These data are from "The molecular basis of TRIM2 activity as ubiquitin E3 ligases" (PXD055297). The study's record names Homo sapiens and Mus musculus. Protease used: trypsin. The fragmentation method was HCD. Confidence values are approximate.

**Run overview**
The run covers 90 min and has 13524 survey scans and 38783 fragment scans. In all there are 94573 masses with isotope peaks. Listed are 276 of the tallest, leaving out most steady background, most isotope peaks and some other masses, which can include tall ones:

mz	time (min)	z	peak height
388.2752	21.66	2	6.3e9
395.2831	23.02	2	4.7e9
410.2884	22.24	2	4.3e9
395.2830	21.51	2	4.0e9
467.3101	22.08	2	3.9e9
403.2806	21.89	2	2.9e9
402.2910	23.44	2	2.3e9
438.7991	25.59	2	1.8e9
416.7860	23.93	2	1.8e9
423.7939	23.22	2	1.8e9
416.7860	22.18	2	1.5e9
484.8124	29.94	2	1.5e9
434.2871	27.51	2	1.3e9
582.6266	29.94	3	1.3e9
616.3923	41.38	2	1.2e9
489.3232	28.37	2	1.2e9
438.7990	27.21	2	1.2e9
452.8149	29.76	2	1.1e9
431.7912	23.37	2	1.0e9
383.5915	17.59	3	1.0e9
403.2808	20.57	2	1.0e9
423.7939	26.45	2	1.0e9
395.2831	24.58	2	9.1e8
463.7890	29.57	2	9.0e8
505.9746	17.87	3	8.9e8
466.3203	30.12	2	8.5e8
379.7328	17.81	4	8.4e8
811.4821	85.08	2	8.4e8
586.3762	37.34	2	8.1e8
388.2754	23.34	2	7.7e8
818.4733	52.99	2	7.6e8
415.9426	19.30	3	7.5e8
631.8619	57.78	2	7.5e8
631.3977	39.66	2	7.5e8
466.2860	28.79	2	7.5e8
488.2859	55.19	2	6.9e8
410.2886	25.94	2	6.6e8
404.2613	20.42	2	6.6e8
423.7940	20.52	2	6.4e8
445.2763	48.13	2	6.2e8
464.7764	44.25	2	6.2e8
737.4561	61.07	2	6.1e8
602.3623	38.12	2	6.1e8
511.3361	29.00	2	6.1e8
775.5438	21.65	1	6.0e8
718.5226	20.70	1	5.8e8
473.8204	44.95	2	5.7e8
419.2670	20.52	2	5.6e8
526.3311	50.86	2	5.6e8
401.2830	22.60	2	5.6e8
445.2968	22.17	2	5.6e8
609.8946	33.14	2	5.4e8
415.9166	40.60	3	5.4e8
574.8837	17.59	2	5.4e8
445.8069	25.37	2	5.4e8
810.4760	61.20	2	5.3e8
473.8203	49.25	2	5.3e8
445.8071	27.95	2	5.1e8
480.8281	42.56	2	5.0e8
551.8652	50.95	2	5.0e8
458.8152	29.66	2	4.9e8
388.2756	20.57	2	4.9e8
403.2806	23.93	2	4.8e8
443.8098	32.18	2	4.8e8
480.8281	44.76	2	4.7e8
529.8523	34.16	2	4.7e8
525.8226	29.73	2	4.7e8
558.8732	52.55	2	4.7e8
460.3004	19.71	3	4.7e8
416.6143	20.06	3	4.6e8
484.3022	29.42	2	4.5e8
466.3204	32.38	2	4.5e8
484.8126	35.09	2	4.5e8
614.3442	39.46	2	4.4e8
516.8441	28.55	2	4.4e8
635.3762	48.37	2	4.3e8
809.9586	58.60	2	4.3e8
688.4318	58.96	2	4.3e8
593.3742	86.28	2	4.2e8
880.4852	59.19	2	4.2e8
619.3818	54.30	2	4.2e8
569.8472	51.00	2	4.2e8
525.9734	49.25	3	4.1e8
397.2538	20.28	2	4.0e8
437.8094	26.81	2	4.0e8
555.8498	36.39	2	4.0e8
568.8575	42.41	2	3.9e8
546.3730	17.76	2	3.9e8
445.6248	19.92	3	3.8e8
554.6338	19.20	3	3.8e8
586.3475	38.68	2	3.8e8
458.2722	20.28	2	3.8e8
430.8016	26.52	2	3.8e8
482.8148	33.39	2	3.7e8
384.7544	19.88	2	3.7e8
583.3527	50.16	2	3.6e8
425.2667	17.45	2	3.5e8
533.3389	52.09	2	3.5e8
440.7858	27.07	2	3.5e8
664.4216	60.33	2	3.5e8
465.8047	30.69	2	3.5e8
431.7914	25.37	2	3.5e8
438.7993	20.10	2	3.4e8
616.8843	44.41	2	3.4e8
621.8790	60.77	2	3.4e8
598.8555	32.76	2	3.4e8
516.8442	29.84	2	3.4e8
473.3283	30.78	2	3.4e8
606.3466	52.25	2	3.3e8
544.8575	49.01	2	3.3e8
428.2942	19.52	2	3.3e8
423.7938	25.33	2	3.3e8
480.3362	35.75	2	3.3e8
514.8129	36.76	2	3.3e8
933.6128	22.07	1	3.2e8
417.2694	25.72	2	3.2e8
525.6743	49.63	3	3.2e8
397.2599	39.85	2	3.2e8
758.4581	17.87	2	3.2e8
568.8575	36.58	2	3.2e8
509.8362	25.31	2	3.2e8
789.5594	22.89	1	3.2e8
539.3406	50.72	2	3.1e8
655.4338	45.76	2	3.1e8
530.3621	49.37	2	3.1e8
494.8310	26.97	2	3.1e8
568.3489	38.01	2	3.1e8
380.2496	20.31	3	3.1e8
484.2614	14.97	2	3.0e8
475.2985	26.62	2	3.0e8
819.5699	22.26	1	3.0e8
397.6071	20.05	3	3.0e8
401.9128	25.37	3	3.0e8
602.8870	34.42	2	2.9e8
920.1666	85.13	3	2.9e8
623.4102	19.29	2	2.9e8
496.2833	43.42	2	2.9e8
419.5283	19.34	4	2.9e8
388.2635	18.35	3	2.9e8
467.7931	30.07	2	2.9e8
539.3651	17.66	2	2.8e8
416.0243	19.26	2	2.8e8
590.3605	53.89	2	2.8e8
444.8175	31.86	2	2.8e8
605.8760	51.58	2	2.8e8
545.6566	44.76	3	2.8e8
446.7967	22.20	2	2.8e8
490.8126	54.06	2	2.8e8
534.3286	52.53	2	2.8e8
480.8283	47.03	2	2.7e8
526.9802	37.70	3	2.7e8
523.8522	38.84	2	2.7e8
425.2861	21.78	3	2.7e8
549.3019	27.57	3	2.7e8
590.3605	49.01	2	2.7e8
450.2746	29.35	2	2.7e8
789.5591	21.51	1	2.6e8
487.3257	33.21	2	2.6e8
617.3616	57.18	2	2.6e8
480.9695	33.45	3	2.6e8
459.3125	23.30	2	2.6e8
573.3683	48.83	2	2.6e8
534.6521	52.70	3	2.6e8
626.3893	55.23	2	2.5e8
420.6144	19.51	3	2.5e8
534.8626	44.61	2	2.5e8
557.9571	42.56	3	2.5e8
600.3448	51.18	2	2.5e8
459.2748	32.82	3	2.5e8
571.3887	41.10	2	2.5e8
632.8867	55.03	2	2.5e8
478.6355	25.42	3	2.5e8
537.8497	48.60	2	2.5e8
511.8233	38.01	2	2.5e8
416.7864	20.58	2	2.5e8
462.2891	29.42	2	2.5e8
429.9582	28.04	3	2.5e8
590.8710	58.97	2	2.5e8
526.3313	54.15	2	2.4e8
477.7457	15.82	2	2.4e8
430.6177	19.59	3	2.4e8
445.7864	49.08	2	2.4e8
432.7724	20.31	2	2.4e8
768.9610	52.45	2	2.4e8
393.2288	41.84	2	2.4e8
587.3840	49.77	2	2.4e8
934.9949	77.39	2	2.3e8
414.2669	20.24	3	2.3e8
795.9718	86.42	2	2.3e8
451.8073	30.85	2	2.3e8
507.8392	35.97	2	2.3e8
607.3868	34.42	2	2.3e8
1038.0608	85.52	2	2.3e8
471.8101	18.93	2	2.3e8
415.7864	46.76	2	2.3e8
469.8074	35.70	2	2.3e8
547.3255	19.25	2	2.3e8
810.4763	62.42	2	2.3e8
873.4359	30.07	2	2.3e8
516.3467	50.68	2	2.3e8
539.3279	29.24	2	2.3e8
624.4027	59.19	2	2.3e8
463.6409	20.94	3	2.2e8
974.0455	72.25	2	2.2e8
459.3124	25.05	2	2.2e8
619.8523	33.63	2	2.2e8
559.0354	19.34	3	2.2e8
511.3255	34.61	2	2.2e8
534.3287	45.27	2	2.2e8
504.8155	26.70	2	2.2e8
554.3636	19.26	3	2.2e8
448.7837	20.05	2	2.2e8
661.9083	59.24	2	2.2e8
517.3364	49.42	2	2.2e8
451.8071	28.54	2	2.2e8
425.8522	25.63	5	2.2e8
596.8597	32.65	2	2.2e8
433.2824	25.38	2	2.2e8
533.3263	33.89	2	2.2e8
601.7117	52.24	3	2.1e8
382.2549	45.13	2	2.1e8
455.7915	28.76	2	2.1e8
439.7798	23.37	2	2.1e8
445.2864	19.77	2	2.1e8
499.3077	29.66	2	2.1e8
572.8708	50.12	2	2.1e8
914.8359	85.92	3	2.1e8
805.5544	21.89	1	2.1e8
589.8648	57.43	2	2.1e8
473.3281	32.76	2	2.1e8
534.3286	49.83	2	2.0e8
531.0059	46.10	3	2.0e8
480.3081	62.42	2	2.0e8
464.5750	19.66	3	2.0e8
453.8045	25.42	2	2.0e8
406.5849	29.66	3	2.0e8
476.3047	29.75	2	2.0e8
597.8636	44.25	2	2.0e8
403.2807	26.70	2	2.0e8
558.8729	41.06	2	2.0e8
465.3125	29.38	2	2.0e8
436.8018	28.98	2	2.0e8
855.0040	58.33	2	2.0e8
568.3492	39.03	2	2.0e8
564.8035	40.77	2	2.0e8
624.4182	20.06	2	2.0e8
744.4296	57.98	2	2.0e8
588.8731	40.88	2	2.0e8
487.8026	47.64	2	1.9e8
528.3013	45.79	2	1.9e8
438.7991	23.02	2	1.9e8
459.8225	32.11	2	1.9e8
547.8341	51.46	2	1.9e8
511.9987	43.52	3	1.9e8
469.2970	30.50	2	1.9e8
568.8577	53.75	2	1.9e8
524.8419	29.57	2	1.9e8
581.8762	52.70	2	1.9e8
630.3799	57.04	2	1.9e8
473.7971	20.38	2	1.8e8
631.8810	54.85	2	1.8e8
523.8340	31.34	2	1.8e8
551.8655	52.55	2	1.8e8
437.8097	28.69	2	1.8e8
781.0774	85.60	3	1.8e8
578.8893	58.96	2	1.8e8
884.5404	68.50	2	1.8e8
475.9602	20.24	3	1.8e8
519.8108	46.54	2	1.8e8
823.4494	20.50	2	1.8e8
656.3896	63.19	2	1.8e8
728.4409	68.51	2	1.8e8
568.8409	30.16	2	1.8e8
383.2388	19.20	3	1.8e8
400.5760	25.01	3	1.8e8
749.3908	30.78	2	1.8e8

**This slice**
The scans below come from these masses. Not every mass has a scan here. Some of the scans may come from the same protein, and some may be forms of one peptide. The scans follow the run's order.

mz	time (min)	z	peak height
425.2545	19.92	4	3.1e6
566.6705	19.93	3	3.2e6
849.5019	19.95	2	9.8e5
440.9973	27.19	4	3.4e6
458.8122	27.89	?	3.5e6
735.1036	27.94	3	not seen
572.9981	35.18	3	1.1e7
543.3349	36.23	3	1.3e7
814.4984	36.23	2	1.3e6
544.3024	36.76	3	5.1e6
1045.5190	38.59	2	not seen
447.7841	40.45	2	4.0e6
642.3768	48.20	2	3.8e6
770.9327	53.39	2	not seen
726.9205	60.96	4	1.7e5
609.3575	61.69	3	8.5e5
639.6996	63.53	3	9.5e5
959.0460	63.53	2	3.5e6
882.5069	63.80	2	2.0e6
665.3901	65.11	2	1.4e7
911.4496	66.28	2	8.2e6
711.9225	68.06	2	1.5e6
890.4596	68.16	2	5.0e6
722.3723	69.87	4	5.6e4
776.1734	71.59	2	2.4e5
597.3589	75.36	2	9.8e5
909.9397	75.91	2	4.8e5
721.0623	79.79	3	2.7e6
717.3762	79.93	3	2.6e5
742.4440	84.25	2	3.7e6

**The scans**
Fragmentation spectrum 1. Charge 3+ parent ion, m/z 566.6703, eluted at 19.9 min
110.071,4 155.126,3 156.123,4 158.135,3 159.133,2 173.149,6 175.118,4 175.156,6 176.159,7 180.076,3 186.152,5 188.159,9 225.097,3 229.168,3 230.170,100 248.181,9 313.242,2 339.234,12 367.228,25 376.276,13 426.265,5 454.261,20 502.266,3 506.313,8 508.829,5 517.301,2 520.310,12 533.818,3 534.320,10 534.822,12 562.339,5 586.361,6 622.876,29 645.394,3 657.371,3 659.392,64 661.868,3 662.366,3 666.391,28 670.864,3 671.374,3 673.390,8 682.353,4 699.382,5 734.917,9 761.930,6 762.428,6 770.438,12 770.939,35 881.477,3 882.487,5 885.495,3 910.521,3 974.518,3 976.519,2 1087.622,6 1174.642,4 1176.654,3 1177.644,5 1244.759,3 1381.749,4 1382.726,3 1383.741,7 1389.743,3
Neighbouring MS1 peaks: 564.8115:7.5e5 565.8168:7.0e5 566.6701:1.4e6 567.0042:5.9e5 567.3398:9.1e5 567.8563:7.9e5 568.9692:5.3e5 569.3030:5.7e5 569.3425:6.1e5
First choice: (+229.16)-HSPMK(+229.16)PGEK(+229.16)
Reliability: very high
Protein: DNA ligase 3 (Lig3, P97386)
Peak assignments: 110.071 = imm H | 230.170 = whole tag | 339.234 = a(1) | 367.228 = b(1) | 376.276 = y(1) | 426.265 = a(2) | 454.261 = b(2) | 508.829 = y(5)(2+) | 520.310 = b(5)(2+) | 562.339 = y(3) | 586.361 = internal-PMK(+229.16) | 622.876 = y(7)(2+) | 659.392 = y(4) | 661.868 = b(8)(2+) | 662.366 = b(8)(2+) isotope | 666.391 = y(8)(2+) | 673.390 = internal-SPMK(+229.16) | 682.353 = b(4) | 1176.654 = b(7)-17

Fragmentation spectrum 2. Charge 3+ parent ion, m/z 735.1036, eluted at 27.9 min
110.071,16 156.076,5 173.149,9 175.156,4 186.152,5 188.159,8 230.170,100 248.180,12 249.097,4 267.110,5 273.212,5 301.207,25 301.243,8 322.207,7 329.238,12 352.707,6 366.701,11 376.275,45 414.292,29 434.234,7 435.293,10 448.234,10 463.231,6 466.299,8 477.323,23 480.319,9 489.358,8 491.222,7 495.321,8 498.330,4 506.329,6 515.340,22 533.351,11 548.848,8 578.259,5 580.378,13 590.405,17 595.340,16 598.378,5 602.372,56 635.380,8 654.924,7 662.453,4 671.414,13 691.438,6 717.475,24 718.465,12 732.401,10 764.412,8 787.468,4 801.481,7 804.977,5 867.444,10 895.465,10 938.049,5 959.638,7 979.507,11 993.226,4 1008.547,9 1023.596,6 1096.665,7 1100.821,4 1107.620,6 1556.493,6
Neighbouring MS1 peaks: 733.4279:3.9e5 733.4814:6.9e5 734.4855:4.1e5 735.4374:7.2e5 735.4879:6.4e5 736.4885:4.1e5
First choice: (+229.16)-VHEHYLVHK(+229.16)PEK(+229.16)
Reliability: very high
Protein: Quinone oxidoreductase-like protein 1 (Cryzl1, Q921W4)
Peak assignments: 110.071 = imm H | 230.170 = whole tag | 301.243 = a(1) | 329.238 = b(1) | 366.701 = b(4)(2+) | 376.275 = y(1) | 448.234 = b(5)(2+) | 466.299 = b(2) | 480.319 = y(4)(2+) | 548.848 = y(5)(2+) | 595.340 = b(3) | 598.378 = y(6)(2+) | 602.372 = y(3) | 654.924 = y(7)(2+) | 732.401 = b(4) | 801.481 = b(9)(2+) | 804.977 = y(9)(2+) | 895.465 = b(5) | 938.049 = y(11)(2+) | 959.638 = y(4) | 1008.547 = b(6) | 1107.620 = b(7)

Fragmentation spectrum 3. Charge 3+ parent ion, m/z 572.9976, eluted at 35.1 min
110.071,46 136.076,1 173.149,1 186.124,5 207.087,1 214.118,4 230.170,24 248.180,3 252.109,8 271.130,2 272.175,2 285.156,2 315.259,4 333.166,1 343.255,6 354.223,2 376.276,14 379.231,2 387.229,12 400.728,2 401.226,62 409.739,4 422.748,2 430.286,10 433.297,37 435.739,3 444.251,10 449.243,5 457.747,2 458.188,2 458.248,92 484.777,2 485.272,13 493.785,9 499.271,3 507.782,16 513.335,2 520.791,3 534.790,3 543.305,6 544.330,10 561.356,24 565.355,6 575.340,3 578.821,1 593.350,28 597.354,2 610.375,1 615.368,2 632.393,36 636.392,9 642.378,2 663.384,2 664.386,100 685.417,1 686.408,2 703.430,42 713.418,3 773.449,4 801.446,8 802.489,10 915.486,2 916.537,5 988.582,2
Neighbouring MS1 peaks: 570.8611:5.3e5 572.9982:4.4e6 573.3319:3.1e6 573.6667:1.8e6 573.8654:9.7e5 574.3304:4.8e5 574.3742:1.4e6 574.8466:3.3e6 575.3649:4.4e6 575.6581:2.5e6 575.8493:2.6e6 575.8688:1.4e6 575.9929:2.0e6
First choice: (+229.16)-ISYAHNVAAQGK(+229.16)
Reliability: very high
Protein: Rab GDP dissociation inhibitor alpha (Gdi1, P50396)
Peak assignments: 110.071 = imm H | 136.076 = imm Y | 186.124 = internal-NV-28 | 214.118 = internal-NV | 230.170 = whole tag | 252.109 = internal-HN | 285.156 = internal-NVA | 315.259 = a(1) | 343.255 = b(1) | 376.276 = y(1) | 401.226 = b(5)(2+) | 430.286 = b(2) | 433.297 = y(2) | 449.243 = b(6)-18(2+) | 458.248 = b(6)(2+) | 499.271 = b(7)-17(2+) | 507.782 = b(7)(2+) | 534.790 = b(8)-17(2+) | 543.305 = b(8)(2+) | 544.330 = y(3)-17 | 561.356 = y(3) | 565.355 = a(3) | 575.340 = b(3)-18 | 578.821 = b(9)(2+) | 593.350 = b(3) | 615.368 = y(4)-17 | 632.393 = y(4) | 636.392 = a(4) | 664.386 = b(4) | 686.408 = y(5)-17 | 703.430 = y(5) | 773.449 = a(5) | 801.446 = b(5) | 915.486 = b(6) | 916.537 = y(7)

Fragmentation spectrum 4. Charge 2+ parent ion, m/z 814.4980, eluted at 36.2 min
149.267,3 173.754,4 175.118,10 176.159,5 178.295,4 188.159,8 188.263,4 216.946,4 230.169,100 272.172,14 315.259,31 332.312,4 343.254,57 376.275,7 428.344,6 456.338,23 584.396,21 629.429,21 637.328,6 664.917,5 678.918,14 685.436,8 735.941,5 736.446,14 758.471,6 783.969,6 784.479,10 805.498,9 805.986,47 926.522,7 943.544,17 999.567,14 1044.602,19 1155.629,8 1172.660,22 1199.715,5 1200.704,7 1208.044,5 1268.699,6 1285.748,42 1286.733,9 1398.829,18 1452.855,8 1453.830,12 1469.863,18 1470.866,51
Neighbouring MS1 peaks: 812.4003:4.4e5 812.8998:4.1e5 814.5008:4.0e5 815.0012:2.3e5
First choice: (+229.16)-LLQTGQEK(+229.16)PR
Reliability: very high
Protein: Large ribosomal subunit protein uL29m (Mrpl47, Q8K2Y7)
Peak assignments: 175.118 = y(1) | 230.169 = whole tag | 272.172 = y(2) | 315.259 = a(1) | 343.254 = b(1) | 428.344 = a(2) | 456.338 = b(2) | 584.396 = b(3) | 629.429 = y(3) | 678.918 = b(8)(2+) | 685.436 = b(4) | 758.471 = y(4) | 805.498 = p-18(2+) | 805.986 = p-17(2+) | 926.522 = y(6)-17 | 943.544 = y(6) | 999.567 = b(7) | 1044.602 = y(7) | 1155.629 = y(8)-17 | 1172.660 = y(8) | 1285.748 = y(9)

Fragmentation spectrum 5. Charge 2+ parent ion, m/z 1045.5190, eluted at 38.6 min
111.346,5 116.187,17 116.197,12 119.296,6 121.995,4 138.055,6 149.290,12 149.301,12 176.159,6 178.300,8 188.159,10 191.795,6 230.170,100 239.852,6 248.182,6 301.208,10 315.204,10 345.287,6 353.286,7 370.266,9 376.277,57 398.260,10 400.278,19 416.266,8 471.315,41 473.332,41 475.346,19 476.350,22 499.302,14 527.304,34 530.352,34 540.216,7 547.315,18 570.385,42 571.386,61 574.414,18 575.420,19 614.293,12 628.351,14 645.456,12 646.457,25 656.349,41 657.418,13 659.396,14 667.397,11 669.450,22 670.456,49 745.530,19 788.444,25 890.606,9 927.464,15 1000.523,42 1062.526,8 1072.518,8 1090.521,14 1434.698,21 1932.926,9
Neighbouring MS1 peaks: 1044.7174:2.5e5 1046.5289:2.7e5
First choice: (+229.16)-PAEEPSSYPDEEGPK(+229.16)
Reliability: very high
Protein: Procollagen galactosyltransferase 1 (Colgalt1, Q8K297)
Peak assignments: 230.170 = whole tag | 370.266 = a(2) | 376.277 = y(1) | 398.260 = b(2) | 473.332 = y(2) | 499.302 = a(3) | 527.304 = b(3) | 530.352 = y(3) | 628.351 = a(4) | 656.349 = b(4) | 659.396 = y(4) | 788.444 = y(5) | 927.464 = b(7) | 1000.523 = y(7) | 1072.518 = b(8)-18 | 1090.521 = b(8) | 1434.698 = y(11)

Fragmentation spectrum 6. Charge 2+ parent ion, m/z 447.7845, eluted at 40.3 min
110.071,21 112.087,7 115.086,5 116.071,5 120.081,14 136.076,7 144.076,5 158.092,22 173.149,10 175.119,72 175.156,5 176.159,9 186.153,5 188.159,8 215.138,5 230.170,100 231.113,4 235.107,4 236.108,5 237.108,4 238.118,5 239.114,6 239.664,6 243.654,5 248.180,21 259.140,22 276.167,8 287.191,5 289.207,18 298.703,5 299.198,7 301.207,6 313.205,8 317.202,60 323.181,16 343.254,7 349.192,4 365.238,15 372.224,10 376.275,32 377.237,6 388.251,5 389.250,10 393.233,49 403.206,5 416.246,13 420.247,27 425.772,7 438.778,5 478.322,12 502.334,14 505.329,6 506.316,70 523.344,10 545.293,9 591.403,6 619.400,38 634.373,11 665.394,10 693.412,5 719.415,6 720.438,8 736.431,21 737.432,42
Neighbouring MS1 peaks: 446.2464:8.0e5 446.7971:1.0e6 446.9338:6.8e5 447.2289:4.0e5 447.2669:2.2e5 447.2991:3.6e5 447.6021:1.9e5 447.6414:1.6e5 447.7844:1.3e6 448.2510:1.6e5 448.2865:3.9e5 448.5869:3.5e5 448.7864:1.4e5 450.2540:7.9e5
First choice: not identified

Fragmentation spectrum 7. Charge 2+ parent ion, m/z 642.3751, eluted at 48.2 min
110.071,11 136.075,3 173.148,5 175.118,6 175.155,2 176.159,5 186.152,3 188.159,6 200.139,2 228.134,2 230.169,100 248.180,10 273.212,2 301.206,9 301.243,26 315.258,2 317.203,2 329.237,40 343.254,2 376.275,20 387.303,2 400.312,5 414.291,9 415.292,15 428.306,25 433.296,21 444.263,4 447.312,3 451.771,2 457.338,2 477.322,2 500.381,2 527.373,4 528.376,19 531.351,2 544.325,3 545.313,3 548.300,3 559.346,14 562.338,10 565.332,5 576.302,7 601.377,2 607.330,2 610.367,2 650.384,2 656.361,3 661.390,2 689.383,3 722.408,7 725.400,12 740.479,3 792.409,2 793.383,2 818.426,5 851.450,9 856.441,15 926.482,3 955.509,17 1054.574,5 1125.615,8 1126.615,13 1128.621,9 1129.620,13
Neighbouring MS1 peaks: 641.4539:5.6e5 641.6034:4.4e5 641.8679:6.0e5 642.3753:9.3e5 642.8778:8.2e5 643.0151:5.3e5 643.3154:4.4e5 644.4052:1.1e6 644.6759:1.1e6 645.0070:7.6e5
First choice: (+229.16)-VVMYEGK(+229.16)
Reliability: very high
Protein: Thrombospondin-1 (Thbs1, P35441)
Peak assignments: 136.075 = imm Y | 230.169 = whole tag | 301.243 = a(1) | 329.237 = b(1) | 376.275 = y(1) | 400.312 = a(2) | 428.306 = b(2) | 433.296 = y(2) | 531.351 = a(3) | 544.325 = y(3)-18 | 545.313 = y(3)-17 | 559.346 = b(3) | 562.338 = y(3) | 722.408 = b(4) | 725.400 = y(4) | 851.450 = b(5) | 856.441 = y(5) | 955.509 = y(6)

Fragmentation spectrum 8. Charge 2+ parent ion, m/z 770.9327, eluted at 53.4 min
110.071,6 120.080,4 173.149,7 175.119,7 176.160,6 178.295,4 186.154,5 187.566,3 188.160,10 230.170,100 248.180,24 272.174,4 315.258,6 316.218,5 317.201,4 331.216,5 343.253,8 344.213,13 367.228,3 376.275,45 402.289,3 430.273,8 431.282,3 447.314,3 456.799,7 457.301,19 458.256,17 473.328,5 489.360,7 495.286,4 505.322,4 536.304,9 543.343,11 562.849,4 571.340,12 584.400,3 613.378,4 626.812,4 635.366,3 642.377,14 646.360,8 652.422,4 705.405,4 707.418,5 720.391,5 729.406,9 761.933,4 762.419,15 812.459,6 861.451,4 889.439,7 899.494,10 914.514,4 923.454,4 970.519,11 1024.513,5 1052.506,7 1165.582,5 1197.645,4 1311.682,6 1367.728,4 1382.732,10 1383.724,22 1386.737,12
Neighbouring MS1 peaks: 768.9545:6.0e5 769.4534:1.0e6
First choice: (+229.16)-NNLASC(+57.02)YLK(+229.16)
Reliability: very high
Protein: Kinesin light chain 1 (Klc1, O88447) (or a close relative)
Peak assignments: 230.170 = whole tag | 316.218 = a(1) | 344.213 = b(1) | 376.275 = y(1) | 458.256 = b(2) | 489.360 = y(2) | 543.343 = a(3) | 571.340 = b(3) | 642.377 = b(4) | 652.422 = y(3) | 729.406 = b(5) | 761.933 = p-18(2+) | 762.419 = p-17(2+) | 812.459 = y(4) | 889.439 = b(6) | 899.494 = y(5) | 970.519 = y(6) | 1024.513 = a(7) | 1052.506 = b(7) | 1165.582 = b(8) | 1197.645 = y(8)

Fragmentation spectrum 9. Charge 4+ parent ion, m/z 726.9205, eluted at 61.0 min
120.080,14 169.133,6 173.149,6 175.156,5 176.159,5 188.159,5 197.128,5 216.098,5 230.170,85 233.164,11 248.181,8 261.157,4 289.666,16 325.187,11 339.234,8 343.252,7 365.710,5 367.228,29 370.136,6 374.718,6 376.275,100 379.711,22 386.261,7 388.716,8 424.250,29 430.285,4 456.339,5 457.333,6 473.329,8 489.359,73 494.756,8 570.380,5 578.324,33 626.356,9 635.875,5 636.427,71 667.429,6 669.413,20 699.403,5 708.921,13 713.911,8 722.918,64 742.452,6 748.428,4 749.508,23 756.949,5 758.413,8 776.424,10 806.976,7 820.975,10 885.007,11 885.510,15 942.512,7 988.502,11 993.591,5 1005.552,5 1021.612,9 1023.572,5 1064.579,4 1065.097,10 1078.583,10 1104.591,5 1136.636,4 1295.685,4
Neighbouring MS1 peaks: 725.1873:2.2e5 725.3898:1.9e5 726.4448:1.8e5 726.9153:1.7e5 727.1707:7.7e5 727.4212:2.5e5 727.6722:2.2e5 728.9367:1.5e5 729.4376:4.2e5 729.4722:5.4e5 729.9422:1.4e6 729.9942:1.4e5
First choice: (+229.16)-HGPGPTPDVK(+229.16)PVQNGSQLFIK(+229.16) isolated at M+1
Reliability: high
Peak assignments: 120.080 = imm F | 169.133 = internal-PV-28 | 197.128 = internal-PV | 216.098 = internal-SQ | 230.170 = whole tag | 261.157 = b(3)(2+) | 289.666 = b(4)(2+) | 325.187 = internal-PVQ | 339.234 = a(1) | 367.228 = b(1) | 376.275 = y(1) | 379.711 = b(6)-18(2+) | 388.716 = b(6)(2+) | 424.250 = b(2) | 457.333 = internal-VK(+229.16) | 489.359 = y(2) | 494.756 = b(8)(2+) | 578.324 = b(4) | 636.427 = y(3) | 669.413 = internal-PDVK(+229.16) | 713.911 = b(10)-18(2+) | 722.918 = b(10)(2+) | 748.428 = a(6) | 749.508 = y(4) | 758.413 = b(6)-18 | 776.424 = b(6) | 820.975 = b(12)(2+) | 885.007 = b(13)(2+) | 885.510 = b(13)(2+) isotope | 988.502 = b(8)

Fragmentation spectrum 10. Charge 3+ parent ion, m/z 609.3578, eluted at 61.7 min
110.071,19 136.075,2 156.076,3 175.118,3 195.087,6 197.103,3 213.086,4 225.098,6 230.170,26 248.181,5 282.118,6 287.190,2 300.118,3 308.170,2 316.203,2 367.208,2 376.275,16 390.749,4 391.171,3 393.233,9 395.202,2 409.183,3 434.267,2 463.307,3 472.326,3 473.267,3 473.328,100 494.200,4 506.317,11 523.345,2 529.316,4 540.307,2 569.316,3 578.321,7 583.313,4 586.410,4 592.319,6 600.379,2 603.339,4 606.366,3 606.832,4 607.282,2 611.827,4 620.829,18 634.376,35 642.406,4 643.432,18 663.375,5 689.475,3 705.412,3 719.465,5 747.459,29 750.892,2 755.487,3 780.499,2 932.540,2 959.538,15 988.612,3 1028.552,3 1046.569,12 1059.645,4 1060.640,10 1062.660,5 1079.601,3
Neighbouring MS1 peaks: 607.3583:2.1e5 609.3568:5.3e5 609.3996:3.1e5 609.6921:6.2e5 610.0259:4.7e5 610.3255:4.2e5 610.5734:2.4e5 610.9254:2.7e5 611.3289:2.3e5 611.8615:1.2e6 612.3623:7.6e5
First choice: (+229.16)-YIQIPDSHGIPK(+229.16)
Reliability: very high
Protein: Protein TASOR 2 (Tasor2, Q5DTT3)
Peak assignments: 110.071 = imm H | 136.075 = imm Y | 195.087 = internal-HG | 197.103 = internal-SH-28 | 213.086 = internal-PD | 225.098 = internal-SH | 230.170 = whole tag | 282.118 = internal-SHG | 300.118 = internal-PDS | 308.170 = internal-HGI | 376.275 = y(1) | 390.749 = y(5)(2+) | 393.233 = b(1) | 395.202 = internal-SHGI | 434.267 = y(6)(2+) | 473.328 = y(2) | 494.200 = internal-PDSHG | 506.317 = b(2) | 540.307 = y(8)(2+) | 583.313 = b(8)-18(2+) | 586.410 = y(3) | 592.319 = b(8)(2+) | 607.282 = internal-PDSHGI | 611.827 = b(9)-18(2+) | 620.829 = b(9)(2+) | 634.376 = b(3) | 643.432 = y(4) | 719.465 = a(4) | 747.459 = b(4) | 780.499 = y(5) | 959.538 = b(6) | 1028.552 = b(7)-18 | 1046.569 = b(7) | 1079.601 = y(8)

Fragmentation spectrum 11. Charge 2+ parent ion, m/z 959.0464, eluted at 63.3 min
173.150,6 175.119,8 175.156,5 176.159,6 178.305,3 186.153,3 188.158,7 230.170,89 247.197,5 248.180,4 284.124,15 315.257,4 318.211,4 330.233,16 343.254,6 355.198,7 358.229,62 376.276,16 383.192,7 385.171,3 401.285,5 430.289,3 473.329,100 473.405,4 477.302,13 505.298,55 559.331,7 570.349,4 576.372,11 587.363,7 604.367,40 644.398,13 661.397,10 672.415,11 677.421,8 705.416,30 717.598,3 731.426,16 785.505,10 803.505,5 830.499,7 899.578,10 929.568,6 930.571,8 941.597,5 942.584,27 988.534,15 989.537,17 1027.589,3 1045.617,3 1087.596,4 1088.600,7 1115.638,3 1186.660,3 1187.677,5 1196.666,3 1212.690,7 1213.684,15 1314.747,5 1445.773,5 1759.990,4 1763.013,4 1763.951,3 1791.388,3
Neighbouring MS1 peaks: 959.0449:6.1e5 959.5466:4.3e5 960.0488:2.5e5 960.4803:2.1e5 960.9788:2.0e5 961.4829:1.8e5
First choice: (+229.16)-QFVTPADVVSGNPK(+229.16)
Reliability: very high
Protein: Plastin-3 (Pls3, Q99K51) (or a close relative)
Peak assignments: 230.170 = whole tag | 284.124 = internal-PAD | 330.233 = a(1) | 358.229 = b(1) | 376.276 = y(1) | 383.192 = internal-PADV | 385.171 = internal-TPAD | 473.329 = y(2) | 477.302 = a(2) | 505.298 = b(2) | 570.349 = y(3)-17 | 576.372 = a(3) | 587.363 = y(3) | 604.367 = b(3) | 644.398 = y(4) | 677.421 = a(4) | 705.416 = b(4) | 731.426 = y(5) | 830.499 = y(6) | 929.568 = y(7) | 988.534 = b(7) | 989.537 = b(7) isotope | 1087.596 = b(8) | 1115.638 = y(9) | 1186.660 = b(9) | 1212.690 = y(10)

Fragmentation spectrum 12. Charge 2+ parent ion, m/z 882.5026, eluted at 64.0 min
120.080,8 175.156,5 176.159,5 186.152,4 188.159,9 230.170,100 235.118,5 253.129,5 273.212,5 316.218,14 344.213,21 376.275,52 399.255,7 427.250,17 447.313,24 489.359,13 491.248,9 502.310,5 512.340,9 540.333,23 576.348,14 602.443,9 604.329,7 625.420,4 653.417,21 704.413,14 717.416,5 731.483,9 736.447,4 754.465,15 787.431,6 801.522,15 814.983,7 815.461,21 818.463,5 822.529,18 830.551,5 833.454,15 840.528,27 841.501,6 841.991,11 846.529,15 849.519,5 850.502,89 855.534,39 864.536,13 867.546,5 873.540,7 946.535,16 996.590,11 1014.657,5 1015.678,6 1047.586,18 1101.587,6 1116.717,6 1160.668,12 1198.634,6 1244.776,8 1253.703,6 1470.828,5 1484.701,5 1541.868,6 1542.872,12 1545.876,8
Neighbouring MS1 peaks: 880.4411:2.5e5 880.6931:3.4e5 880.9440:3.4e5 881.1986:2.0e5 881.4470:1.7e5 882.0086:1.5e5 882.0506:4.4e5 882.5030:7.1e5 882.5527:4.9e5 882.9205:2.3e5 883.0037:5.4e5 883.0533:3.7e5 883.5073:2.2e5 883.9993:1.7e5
First choice: (+229.16)-NM(+15.99)LLTLEQEAK(+229.16)
Reliability: very high
Protein: Large ribosomal subunit protein uL29m (Mrpl47, Q8K2Y7)
Peak assignments: 230.170 = whole tag | 316.218 = a(1) | 344.213 = b(1) | 376.275 = y(1) | 427.250 = b(2)-64 | 447.313 = y(2) | 491.248 = b(2) | 540.333 = b(3)-64 | 604.329 = b(3) | 653.417 = b(4)-64 | 704.413 = y(4) | 717.416 = b(4) | 754.465 = b(5)-64 | 818.463 = b(5) | 833.454 = y(5) | 850.502 = p-64(2+) | 867.546 = b(6)-64 | 946.535 = y(6) | 996.590 = b(7)-64 | 1047.586 = y(7) | 1160.668 = y(8)

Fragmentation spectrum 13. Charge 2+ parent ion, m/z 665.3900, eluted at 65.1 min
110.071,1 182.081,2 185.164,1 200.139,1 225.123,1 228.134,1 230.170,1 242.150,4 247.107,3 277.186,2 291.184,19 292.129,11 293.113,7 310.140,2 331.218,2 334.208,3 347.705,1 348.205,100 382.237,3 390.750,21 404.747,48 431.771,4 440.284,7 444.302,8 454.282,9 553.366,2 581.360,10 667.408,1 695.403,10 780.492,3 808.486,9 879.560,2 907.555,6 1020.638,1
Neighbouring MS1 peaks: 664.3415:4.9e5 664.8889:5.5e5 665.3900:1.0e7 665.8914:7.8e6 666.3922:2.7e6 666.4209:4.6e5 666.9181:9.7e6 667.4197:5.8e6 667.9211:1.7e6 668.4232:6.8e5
First choice: (+229.16)-TLHNLVIQY
Reliability: very high
Protein: Kinesin light chain 1 (Klc1, O88447) (or a close relative)
Peak assignments: 110.071 = imm H | 182.081 = y(1) | 200.139 = internal-NL-28 | 228.134 = internal-NL | 230.170 = whole tag | 242.150 = internal-IQ | 292.129 = y(2)-18 | 293.113 = y(2)-17 | 310.140 = y(2) | 331.218 = b(1) | 348.205 = b(4)(2+) | 404.747 = b(5)(2+) | 440.284 = internal-NLVI | 444.302 = b(2) | 454.282 = b(6)(2+) | 553.366 = a(3) | 581.360 = b(3) | 667.408 = a(4) | 695.403 = b(4) | 780.492 = a(5) | 808.486 = b(5) | 879.560 = a(6) | 907.555 = b(6) | 1020.638 = b(7)

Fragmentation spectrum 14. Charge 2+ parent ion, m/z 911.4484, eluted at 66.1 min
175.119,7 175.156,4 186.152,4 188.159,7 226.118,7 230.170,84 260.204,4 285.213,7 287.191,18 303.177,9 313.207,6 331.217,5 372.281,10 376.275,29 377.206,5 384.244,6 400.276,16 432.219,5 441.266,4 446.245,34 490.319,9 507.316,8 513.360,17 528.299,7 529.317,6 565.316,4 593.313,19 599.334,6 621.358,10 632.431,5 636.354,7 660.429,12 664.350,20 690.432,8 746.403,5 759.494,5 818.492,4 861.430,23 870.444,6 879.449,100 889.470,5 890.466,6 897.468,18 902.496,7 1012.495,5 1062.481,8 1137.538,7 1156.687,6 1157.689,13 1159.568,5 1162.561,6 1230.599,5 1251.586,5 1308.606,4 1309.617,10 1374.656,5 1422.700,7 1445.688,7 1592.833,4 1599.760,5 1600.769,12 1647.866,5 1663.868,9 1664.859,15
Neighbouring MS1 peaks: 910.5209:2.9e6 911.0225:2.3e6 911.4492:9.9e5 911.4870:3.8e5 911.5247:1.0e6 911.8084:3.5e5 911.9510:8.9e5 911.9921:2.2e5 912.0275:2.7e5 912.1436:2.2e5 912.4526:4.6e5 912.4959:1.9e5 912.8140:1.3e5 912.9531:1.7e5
First choice: (+229.16)-M(+15.99)AGSAFDFENMK(+229.16)
Reliability: very high
Protein: Rab GDP dissociation inhibitor alpha (Gdi1, P50396)
Peak assignments: 230.170 = whole tag | 376.275 = y(1) | 377.206 = b(1) | 384.244 = b(2)-64 | 441.266 = b(3)-64 | 507.316 = y(2) | 528.299 = b(4)-64 | 599.334 = b(5)-64 | 621.358 = y(3) | 746.403 = b(6)-64 | 861.430 = b(7)-64 | 879.449 = p-64(2+) | 897.468 = y(5) | 1012.495 = y(6) | 1137.538 = b(9)-64 | 1159.568 = y(7) | 1230.599 = y(8) | 1251.586 = b(10)-64 | 1374.656 = y(10) | 1445.688 = y(11)
Probably mixed in: (+229.16)-TDFAPQLQSLNK(+229.16) [z=2] - 446.245 = b(2) | 490.319 = y(2) | 593.313 = b(3) | 664.350 = b(4) | 690.432 = y(4) | 818.492 = y(5) | 1156.687 = y(8)

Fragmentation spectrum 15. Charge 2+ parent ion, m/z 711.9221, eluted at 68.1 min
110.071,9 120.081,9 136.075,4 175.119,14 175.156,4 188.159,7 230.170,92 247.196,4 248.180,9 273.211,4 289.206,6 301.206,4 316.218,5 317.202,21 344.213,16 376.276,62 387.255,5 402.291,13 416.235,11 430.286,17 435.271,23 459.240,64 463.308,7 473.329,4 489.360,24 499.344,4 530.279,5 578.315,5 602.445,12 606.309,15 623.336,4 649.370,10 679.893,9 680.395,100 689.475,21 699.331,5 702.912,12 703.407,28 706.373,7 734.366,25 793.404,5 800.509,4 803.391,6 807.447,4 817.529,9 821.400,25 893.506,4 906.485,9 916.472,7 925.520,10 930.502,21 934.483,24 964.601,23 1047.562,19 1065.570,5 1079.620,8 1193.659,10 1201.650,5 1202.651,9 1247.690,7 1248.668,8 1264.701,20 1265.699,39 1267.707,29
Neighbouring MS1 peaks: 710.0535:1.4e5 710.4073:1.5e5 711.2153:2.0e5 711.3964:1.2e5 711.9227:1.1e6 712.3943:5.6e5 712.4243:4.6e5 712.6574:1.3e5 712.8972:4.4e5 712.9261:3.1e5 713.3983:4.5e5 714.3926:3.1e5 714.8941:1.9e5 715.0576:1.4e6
First choice: (+229.16)-NDFQSLLK(+229.16)
Reliability: very high
Protein: Transcription regulator protein BACH1 (Bach1, P97302)
Peak assignments: 120.081 = imm F | 230.170 = whole tag | 316.218 = a(1) | 344.213 = b(1) | 376.276 = y(1) | 459.240 = b(2) | 489.360 = y(2) | 578.315 = a(3) | 602.445 = y(3) | 606.309 = b(3) | 689.475 = y(4) | 702.912 = p-18(2+) | 703.407 = p-17(2+) | 706.373 = a(4) | 734.366 = b(4) | 793.404 = a(5) | 800.509 = y(5)-17 | 803.391 = b(5)-18 | 817.529 = y(5) | 821.400 = b(5) | 906.485 = a(6) | 916.472 = b(6)-18 | 934.483 = b(6) | 964.601 = y(6) | 1047.562 = b(7) | 1079.620 = y(7)

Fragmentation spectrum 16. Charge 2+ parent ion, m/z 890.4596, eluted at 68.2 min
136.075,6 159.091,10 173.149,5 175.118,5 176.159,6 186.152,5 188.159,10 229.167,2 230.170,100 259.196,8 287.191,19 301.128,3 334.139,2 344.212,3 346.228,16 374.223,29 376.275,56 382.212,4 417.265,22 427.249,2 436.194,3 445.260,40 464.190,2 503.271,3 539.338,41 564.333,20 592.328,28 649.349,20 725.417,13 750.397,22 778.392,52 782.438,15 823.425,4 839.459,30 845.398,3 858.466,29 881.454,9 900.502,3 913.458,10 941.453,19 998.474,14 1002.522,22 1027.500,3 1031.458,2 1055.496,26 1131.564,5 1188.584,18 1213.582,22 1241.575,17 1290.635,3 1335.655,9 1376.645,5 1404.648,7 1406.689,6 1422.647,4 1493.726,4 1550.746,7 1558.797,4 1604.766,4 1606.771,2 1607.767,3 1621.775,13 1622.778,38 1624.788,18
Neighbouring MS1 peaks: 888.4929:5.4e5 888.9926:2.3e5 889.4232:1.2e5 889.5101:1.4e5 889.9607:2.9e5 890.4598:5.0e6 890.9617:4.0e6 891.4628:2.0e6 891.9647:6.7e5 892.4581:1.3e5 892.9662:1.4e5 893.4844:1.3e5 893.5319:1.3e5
First choice: (+229.16)-GSAFGEYGGWYK(+229.16)
Reliability: very high
Protein: Kinesin light chain 1 (Klc1, O88447)
Peak assignments: 136.075 = imm Y | 159.091 = imm W | 230.170 = whole tag | 259.196 = a(1) | 287.191 = b(1) | 301.128 = internal-GGW | 334.139 = internal-FGE | 346.228 = a(2) | 374.223 = b(2) | 376.275 = y(1) | 417.265 = a(3) | 427.249 = b(3)-18 | 445.260 = b(3) | 464.190 = internal-YGGW | 539.338 = y(2) | 564.333 = a(4) | 592.328 = b(4) | 649.349 = b(5) | 725.417 = y(3) | 750.397 = a(6) | 778.392 = b(6) | 782.438 = y(4) | 839.459 = y(5) | 881.454 = p-18(2+) | 913.458 = a(7) | 941.453 = b(7) | 998.474 = b(8) | 1002.522 = y(6) | 1027.500 = a(9) | 1055.496 = b(9) | 1131.564 = y(7) | 1188.584 = y(8) | 1213.582 = a(10) | 1241.575 = b(10) | 1335.655 = y(9) | 1376.645 = a(11) | 1404.648 = b(11) | 1406.689 = y(10) | 1493.726 = y(11)

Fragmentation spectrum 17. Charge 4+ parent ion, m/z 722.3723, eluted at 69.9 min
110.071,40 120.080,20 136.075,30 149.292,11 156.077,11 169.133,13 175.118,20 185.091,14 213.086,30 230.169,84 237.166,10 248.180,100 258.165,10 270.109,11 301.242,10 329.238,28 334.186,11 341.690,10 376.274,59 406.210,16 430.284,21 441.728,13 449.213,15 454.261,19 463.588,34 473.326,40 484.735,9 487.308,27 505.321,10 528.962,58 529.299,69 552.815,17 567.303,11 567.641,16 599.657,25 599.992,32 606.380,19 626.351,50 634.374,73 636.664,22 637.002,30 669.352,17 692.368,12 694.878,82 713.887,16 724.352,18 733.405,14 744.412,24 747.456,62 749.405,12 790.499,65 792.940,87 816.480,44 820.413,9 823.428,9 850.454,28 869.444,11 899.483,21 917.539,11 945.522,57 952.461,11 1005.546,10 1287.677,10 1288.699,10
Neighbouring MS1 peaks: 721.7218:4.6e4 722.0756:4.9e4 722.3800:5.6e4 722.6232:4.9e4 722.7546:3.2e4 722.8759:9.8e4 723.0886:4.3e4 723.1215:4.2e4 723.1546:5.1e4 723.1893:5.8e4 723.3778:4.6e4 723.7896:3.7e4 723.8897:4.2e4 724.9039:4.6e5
First choice: no reliable match

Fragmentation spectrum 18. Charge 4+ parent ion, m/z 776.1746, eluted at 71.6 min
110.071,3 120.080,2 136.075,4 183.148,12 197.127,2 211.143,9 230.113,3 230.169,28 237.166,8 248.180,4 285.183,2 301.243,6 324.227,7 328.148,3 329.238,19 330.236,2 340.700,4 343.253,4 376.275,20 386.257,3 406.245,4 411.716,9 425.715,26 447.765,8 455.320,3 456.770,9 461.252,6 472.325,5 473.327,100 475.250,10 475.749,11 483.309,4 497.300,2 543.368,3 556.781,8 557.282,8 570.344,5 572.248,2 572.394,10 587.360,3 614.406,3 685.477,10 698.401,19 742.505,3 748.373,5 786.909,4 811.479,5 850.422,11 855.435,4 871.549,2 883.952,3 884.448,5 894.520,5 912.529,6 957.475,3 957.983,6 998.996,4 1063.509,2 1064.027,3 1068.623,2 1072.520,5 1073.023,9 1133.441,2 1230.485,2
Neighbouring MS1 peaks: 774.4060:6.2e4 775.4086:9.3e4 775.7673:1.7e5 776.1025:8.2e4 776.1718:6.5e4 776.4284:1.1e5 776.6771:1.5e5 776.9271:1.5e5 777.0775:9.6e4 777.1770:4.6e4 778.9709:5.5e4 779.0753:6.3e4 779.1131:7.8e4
First choice: (+229.16)-VPGSQLTLGYMEEHGFTEPILVPK(+229.16) isolated at M+1
Reliability: high
Protein: Lysine-specific demethylase PHF2 (PHF2, O75151, Homo sapiens)
Peak assignments: 110.071 = imm H | 120.080 = imm F | 136.075 = imm Y | 183.148 = internal-PI-28 | 197.127 = internal-VP | 211.143 = internal-PI | 230.169 = whole tag | 237.166 = y(2)(2+) | 301.243 = a(1) | 324.227 = internal-PIL | 328.148 = internal-TEP | 329.238 = b(1) | 376.275 = y(1) | 455.320 = a(3) | 473.327 = y(2) | 483.309 = b(3) | 570.344 = b(4) | 572.394 = y(3) | 685.477 = y(4) | 698.401 = b(5) | 811.479 = b(6) | 894.520 = b(7)-18 | 912.529 = b(7)

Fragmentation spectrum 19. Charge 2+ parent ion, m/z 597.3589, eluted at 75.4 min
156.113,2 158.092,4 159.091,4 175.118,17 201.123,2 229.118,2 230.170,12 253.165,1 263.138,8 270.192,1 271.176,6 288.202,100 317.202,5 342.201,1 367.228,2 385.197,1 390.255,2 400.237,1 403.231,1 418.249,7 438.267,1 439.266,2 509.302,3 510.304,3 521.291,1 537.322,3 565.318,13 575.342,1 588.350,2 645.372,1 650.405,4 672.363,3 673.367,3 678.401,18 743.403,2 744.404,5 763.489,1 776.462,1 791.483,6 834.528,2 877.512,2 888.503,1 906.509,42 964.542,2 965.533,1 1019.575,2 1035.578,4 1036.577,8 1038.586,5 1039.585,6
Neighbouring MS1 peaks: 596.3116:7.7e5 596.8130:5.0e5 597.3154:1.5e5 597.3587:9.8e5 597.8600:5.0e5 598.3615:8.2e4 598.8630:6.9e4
First choice: (+229.16)-STFLIDLR
Reliability: very high
Protein: Procollagen galactosyltransferase 1 (Colgalt1, Q8K297) (or a close relative)
Peak assignments: 158.092 = y(1)-17 | 175.118 = y(1) | 201.123 = internal-ID-28 | 229.118 = internal-ID | 230.170 = whole tag | 270.192 = y(2)-18 | 271.176 = y(2)-17 | 288.202 = y(2) | 317.202 = b(1) | 342.201 = internal-LID | 390.255 = a(2) | 400.237 = b(2)-18 | 403.231 = y(3) | 418.249 = b(2) | 537.322 = a(3) | 565.318 = b(3) | 588.350 = p-18(2+) | 650.405 = a(4) | 678.401 = b(4) | 763.489 = a(5) | 776.462 = y(6) | 791.483 = b(5) | 877.512 = y(7) | 888.503 = b(6)-18 | 906.509 = b(6)

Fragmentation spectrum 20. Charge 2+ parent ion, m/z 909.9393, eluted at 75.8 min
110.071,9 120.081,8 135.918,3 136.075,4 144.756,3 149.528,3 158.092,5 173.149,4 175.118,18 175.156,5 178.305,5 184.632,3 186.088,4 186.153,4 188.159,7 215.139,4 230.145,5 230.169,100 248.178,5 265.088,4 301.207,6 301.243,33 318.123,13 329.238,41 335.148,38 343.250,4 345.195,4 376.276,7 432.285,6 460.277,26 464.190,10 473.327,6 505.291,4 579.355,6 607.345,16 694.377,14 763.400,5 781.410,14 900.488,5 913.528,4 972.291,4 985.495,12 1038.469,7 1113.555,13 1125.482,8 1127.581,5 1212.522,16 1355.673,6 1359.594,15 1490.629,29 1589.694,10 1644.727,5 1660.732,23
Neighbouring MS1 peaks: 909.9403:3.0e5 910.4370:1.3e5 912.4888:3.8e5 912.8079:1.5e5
First choice: (+229.16)-VMFSSFGQIEEC(+57.02)R
Reliability: very high
Protein: CUGBP Elav-like family member 1 (Celf1, P28659)
Peak assignments: 120.081 = imm F | 158.092 = y(1)-17 | 175.118 = y(1) | 186.088 = internal-GQ | 230.169 = whole tag | 301.243 = a(1) | 318.123 = y(2)-17 | 329.238 = b(1) | 335.148 = y(2) | 432.285 = a(2) | 460.277 = b(2) | 464.190 = y(3) | 579.355 = a(3) | 607.345 = b(3) | 694.377 = b(4) | 763.400 = b(5)-18 | 781.410 = b(5) | 985.495 = b(7) | 1038.469 = y(8) | 1113.555 = b(8) | 1212.522 = y(10) | 1355.673 = b(10) | 1359.594 = y(11) | 1490.629 = y(12)

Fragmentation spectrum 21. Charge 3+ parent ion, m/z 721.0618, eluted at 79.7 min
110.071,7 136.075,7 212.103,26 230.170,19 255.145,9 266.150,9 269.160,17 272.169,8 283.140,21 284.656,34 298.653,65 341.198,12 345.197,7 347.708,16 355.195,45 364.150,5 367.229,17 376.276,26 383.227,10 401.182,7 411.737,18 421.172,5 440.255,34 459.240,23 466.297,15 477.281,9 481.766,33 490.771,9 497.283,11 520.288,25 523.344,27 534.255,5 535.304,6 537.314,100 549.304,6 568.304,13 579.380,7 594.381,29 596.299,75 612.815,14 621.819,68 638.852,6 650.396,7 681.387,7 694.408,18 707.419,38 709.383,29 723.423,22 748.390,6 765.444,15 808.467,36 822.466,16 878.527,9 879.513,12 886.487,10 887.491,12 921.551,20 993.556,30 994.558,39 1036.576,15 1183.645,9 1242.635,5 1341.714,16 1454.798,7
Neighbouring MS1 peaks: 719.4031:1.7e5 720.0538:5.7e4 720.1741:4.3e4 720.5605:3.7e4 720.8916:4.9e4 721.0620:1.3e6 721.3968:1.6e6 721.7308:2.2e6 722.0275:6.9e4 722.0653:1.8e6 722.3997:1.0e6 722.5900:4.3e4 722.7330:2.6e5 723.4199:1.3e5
First choice: (+229.16)-HVLDALDPNAYEAFK(+229.16)
Reliability: very high
Protein: DNA ligase 3 (Lig3, P97386)
Peak assignments: 110.071 = imm H | 136.075 = imm Y | 230.170 = whole tag | 283.140 = internal-PNA | 347.708 = b(4)(2+) | 364.150 = internal-AYE | 367.229 = b(1) | 376.276 = y(1) | 383.227 = b(5)(2+) | 466.297 = b(2) | 497.283 = b(7)(2+) | 523.344 = y(2) | 579.380 = b(3) | 594.381 = y(3) | 694.408 = b(4) | 723.423 = y(4) | 765.444 = b(5) | 878.527 = b(6) | 886.487 = y(5) | 993.556 = b(7)
Probably mixed in: (+229.16)-DNHLLGTFDLTGIPPAPR [z=3] - 272.169 = y(2) | 459.240 = b(2) | 537.314 = y(5) | 596.299 = b(3) | 650.396 = y(6) | 707.419 = y(7) | 709.383 = b(4) | 808.467 = y(8) | 822.466 = b(5) | 921.551 = y(9) | 1036.576 = y(10) | 1183.645 = y(11) | 1242.635 = b(9) | 1341.714 = y(13) | 1454.798 = y(14)

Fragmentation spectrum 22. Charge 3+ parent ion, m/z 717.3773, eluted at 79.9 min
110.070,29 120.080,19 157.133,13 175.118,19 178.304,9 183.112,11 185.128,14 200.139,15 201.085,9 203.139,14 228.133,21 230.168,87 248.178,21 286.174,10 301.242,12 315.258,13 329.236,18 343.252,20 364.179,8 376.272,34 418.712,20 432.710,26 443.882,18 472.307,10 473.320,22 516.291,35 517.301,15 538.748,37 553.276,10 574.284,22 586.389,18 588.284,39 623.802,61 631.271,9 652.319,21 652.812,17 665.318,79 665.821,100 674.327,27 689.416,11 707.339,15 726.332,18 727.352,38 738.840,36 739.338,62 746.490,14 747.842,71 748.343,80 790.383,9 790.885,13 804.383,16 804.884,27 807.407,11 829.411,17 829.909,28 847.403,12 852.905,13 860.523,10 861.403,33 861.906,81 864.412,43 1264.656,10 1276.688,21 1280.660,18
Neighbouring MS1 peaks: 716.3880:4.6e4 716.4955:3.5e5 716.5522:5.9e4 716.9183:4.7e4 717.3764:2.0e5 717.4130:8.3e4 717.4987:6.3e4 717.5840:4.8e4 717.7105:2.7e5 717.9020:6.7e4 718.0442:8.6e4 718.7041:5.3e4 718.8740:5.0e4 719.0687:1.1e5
First choice: (+229.16)-TSGHDHPDVATM(+15.99)LNILAL
Reliability: very high
Protein: Kinesin light chain 1 (Klc1, O88447) (or a close relative)
Peak assignments: 110.070 = imm H | 185.128 = y(2)-18 | 203.139 = y(2) | 230.168 = whole tag | 364.179 = b(5)(2+) | 432.710 = b(6)(2+) | 538.748 = b(8)(2+) | 588.284 = b(9)(2+) | 623.802 = b(10)(2+) | 631.271 = internal-PDVATM(+15.99) | 665.318 = b(11)-18(2+) | 665.821 = b(11)-18(2+) isotope | 674.327 = b(11)(2+) | 727.352 = b(5) | 738.840 = b(12)-18(2+) | 739.338 = b(12)-18(2+) isotope | 747.842 = b(12)(2+) | 748.343 = b(12)(2+) isotope | 804.383 = b(13)(2+) | 804.884 = b(13)(2+) isotope | 829.411 = y(15)-18(2+) | 829.909 = y(15)-17(2+) | 861.403 = b(14)(2+) | 864.412 = b(6)

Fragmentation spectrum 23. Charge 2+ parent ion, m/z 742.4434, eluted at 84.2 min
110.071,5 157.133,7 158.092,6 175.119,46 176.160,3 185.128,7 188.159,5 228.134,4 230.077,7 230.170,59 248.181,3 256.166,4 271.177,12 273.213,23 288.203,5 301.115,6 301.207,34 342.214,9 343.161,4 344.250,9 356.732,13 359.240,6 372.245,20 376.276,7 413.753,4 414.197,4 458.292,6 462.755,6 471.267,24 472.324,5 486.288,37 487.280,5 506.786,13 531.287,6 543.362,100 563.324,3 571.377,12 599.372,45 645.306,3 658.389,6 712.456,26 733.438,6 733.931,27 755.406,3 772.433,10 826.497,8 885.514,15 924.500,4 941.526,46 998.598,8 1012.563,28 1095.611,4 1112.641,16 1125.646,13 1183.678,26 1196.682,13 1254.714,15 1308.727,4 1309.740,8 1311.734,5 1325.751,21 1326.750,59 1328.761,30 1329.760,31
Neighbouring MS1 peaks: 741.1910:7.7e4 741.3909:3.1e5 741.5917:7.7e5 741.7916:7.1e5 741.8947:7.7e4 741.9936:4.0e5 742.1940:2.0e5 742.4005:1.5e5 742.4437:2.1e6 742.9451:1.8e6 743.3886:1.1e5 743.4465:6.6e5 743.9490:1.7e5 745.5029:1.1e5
First choice: (+229.16)-AANLLNDALAIR
Reliability: very high
Protein: Kinesin light chain 1 (Klc1, O88447)
Peak assignments: 157.133 = internal-AL-28 | 158.092 = y(1)-17 | 175.119 = y(1) | 185.128 = internal-AL | 228.134 = internal-NL | 230.077 = internal-ND | 230.170 = whole tag | 256.166 = internal-ALA | 271.177 = y(2)-17 | 273.213 = a(1) | 288.203 = y(2) | 301.115 = internal-NDA | 301.207 = b(1) | 342.214 = y(3)-17 | 343.161 = internal-LND | 344.250 = a(2) | 359.240 = y(3) | 372.245 = b(2) | 414.197 = internal-LNDA | 458.292 = a(3) | 472.324 = y(4) | 486.288 = b(3) | 543.362 = y(5) | 571.377 = a(4) | 599.372 = b(4) | 658.389 = y(6) | 712.456 = b(5) | 733.438 = p-18(2+) | 733.931 = p-17(2+) | 755.406 = y(7)-17 | 772.433 = y(7) | 826.497 = b(6) | 885.514 = y(8) | 924.500 = b(7)-17 | 941.526 = b(7) | 998.598 = y(9) | 1012.563 = b(8) | 1095.611 = y(10)-17 | 1112.641 = y(10) | 1125.646 = b(9) | 1183.678 = y(11) | 1196.682 = b(10)

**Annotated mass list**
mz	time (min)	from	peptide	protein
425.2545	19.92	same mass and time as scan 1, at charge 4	(+229.16)-HSPMK(+229.16)PGEK(+229.16)	Lig3
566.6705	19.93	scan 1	(+229.16)-HSPMK(+229.16)PGEK(+229.16)	Lig3
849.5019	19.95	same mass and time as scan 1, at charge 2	(+229.16)-HSPMK(+229.16)PGEK(+229.16)	Lig3
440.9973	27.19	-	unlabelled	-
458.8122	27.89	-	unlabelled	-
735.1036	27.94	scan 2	(+229.16)-VHEHYLVHK(+229.16)PEK(+229.16)	Cryzl1
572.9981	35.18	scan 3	(+229.16)-ISYAHNVAAQGK(+229.16)	Gdi1
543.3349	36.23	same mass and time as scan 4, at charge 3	(+229.16)-LLQTGQEK(+229.16)PR	Mrpl47
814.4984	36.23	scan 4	(+229.16)-LLQTGQEK(+229.16)PR	Mrpl47
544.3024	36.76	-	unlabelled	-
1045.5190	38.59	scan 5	(+229.16)-PAEEPSSYPDEEGPK(+229.16)	Colgalt1
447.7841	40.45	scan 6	unlabelled	-
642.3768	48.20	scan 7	(+229.16)-VVMYEGK(+229.16)	Thbs1
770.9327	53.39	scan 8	(+229.16)-NNLASC(+57.02)YLK(+229.16)	Klc1 (or a close relative)
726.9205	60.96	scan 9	(+229.16)-HGPGPTPDVK(+229.16)PVQNGSQLFIK(+229.16) isolated at M+1	-
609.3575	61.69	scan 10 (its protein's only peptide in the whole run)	(+229.16)-YIQIPDSHGIPK(+229.16)	Tasor2 (rests on one peptide)
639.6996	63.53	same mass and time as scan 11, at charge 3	(+229.16)-QFVTPADVVSGNPK(+229.16)	Pls3 (or a close relative)
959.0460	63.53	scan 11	(+229.16)-QFVTPADVVSGNPK(+229.16)	Pls3 (or a close relative)
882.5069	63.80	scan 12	(+229.16)-NM(+15.99)LLTLEQEAK(+229.16)	Mrpl47
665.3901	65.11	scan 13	(+229.16)-TLHNLVIQY	Klc1 (or a close relative)
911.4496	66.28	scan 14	(+229.16)-M(+15.99)AGSAFDFENMK(+229.16)	Gdi1
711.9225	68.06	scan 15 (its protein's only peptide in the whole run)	(+229.16)-NDFQSLLK(+229.16)	Bach1 (rests on one peptide)
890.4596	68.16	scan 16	(+229.16)-GSAFGEYGGWYK(+229.16)	Klc1
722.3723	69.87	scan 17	unlabelled	-
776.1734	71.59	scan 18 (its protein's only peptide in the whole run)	(+229.16)-VPGSQLTLGYMEEHGFTEPILVPK(+229.16) isolated at M+1	PHF2 (rests on one peptide)
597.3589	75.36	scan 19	(+229.16)-STFLIDLR	Colgalt1 (or a close relative)
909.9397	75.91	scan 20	(+229.16)-VMFSSFGQIEEC(+57.02)R	Celf1
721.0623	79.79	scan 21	(+229.16)-HVLDALDPNAYEAFK(+229.16)	Lig3
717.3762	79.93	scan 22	(+229.16)-TSGHDHPDVATM(+15.99)LNILAL	Klc1 (or a close relative)
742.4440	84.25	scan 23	(+229.16)-AANLLNDALAIR	Klc1

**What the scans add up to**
- Scans 1 and 21: 2 peptides of DNA ligase 3 (Lig3, P97386). These scans cover residues 433-447 and 905-913 of its 1015 residues.
- Scans 3 and 14: 2 peptides of Rab GDP dissociation inhibitor alpha (Gdi1, P50396). These scans cover residues 337-348 and 424-435 of its 447 residues.
- Scans 4 and 12: 2 peptides of Large ribosomal subunit protein uL29m (Mrpl47, Q8K2Y7). These scans cover residues 112-122 and 157-166 of its 252 residues.
- Scans 5 and 19: 2 peptides of Procollagen galactosyltransferase 1 (Colgalt1, Q8K297). These scans cover residues 114-128 and 231-238 of its 617 residues. 1 of the peptides could also come from a close relative.
- Scans 8, 13, 16, 22 and 23: 5 peptides of Kinesin light chain 1 (Klc1, O88447). These scans cover residues 213-221, 244-261, 272-283, 384-392 and 442-453 of its 541 residues. 3 of the peptides could also come from a close relative.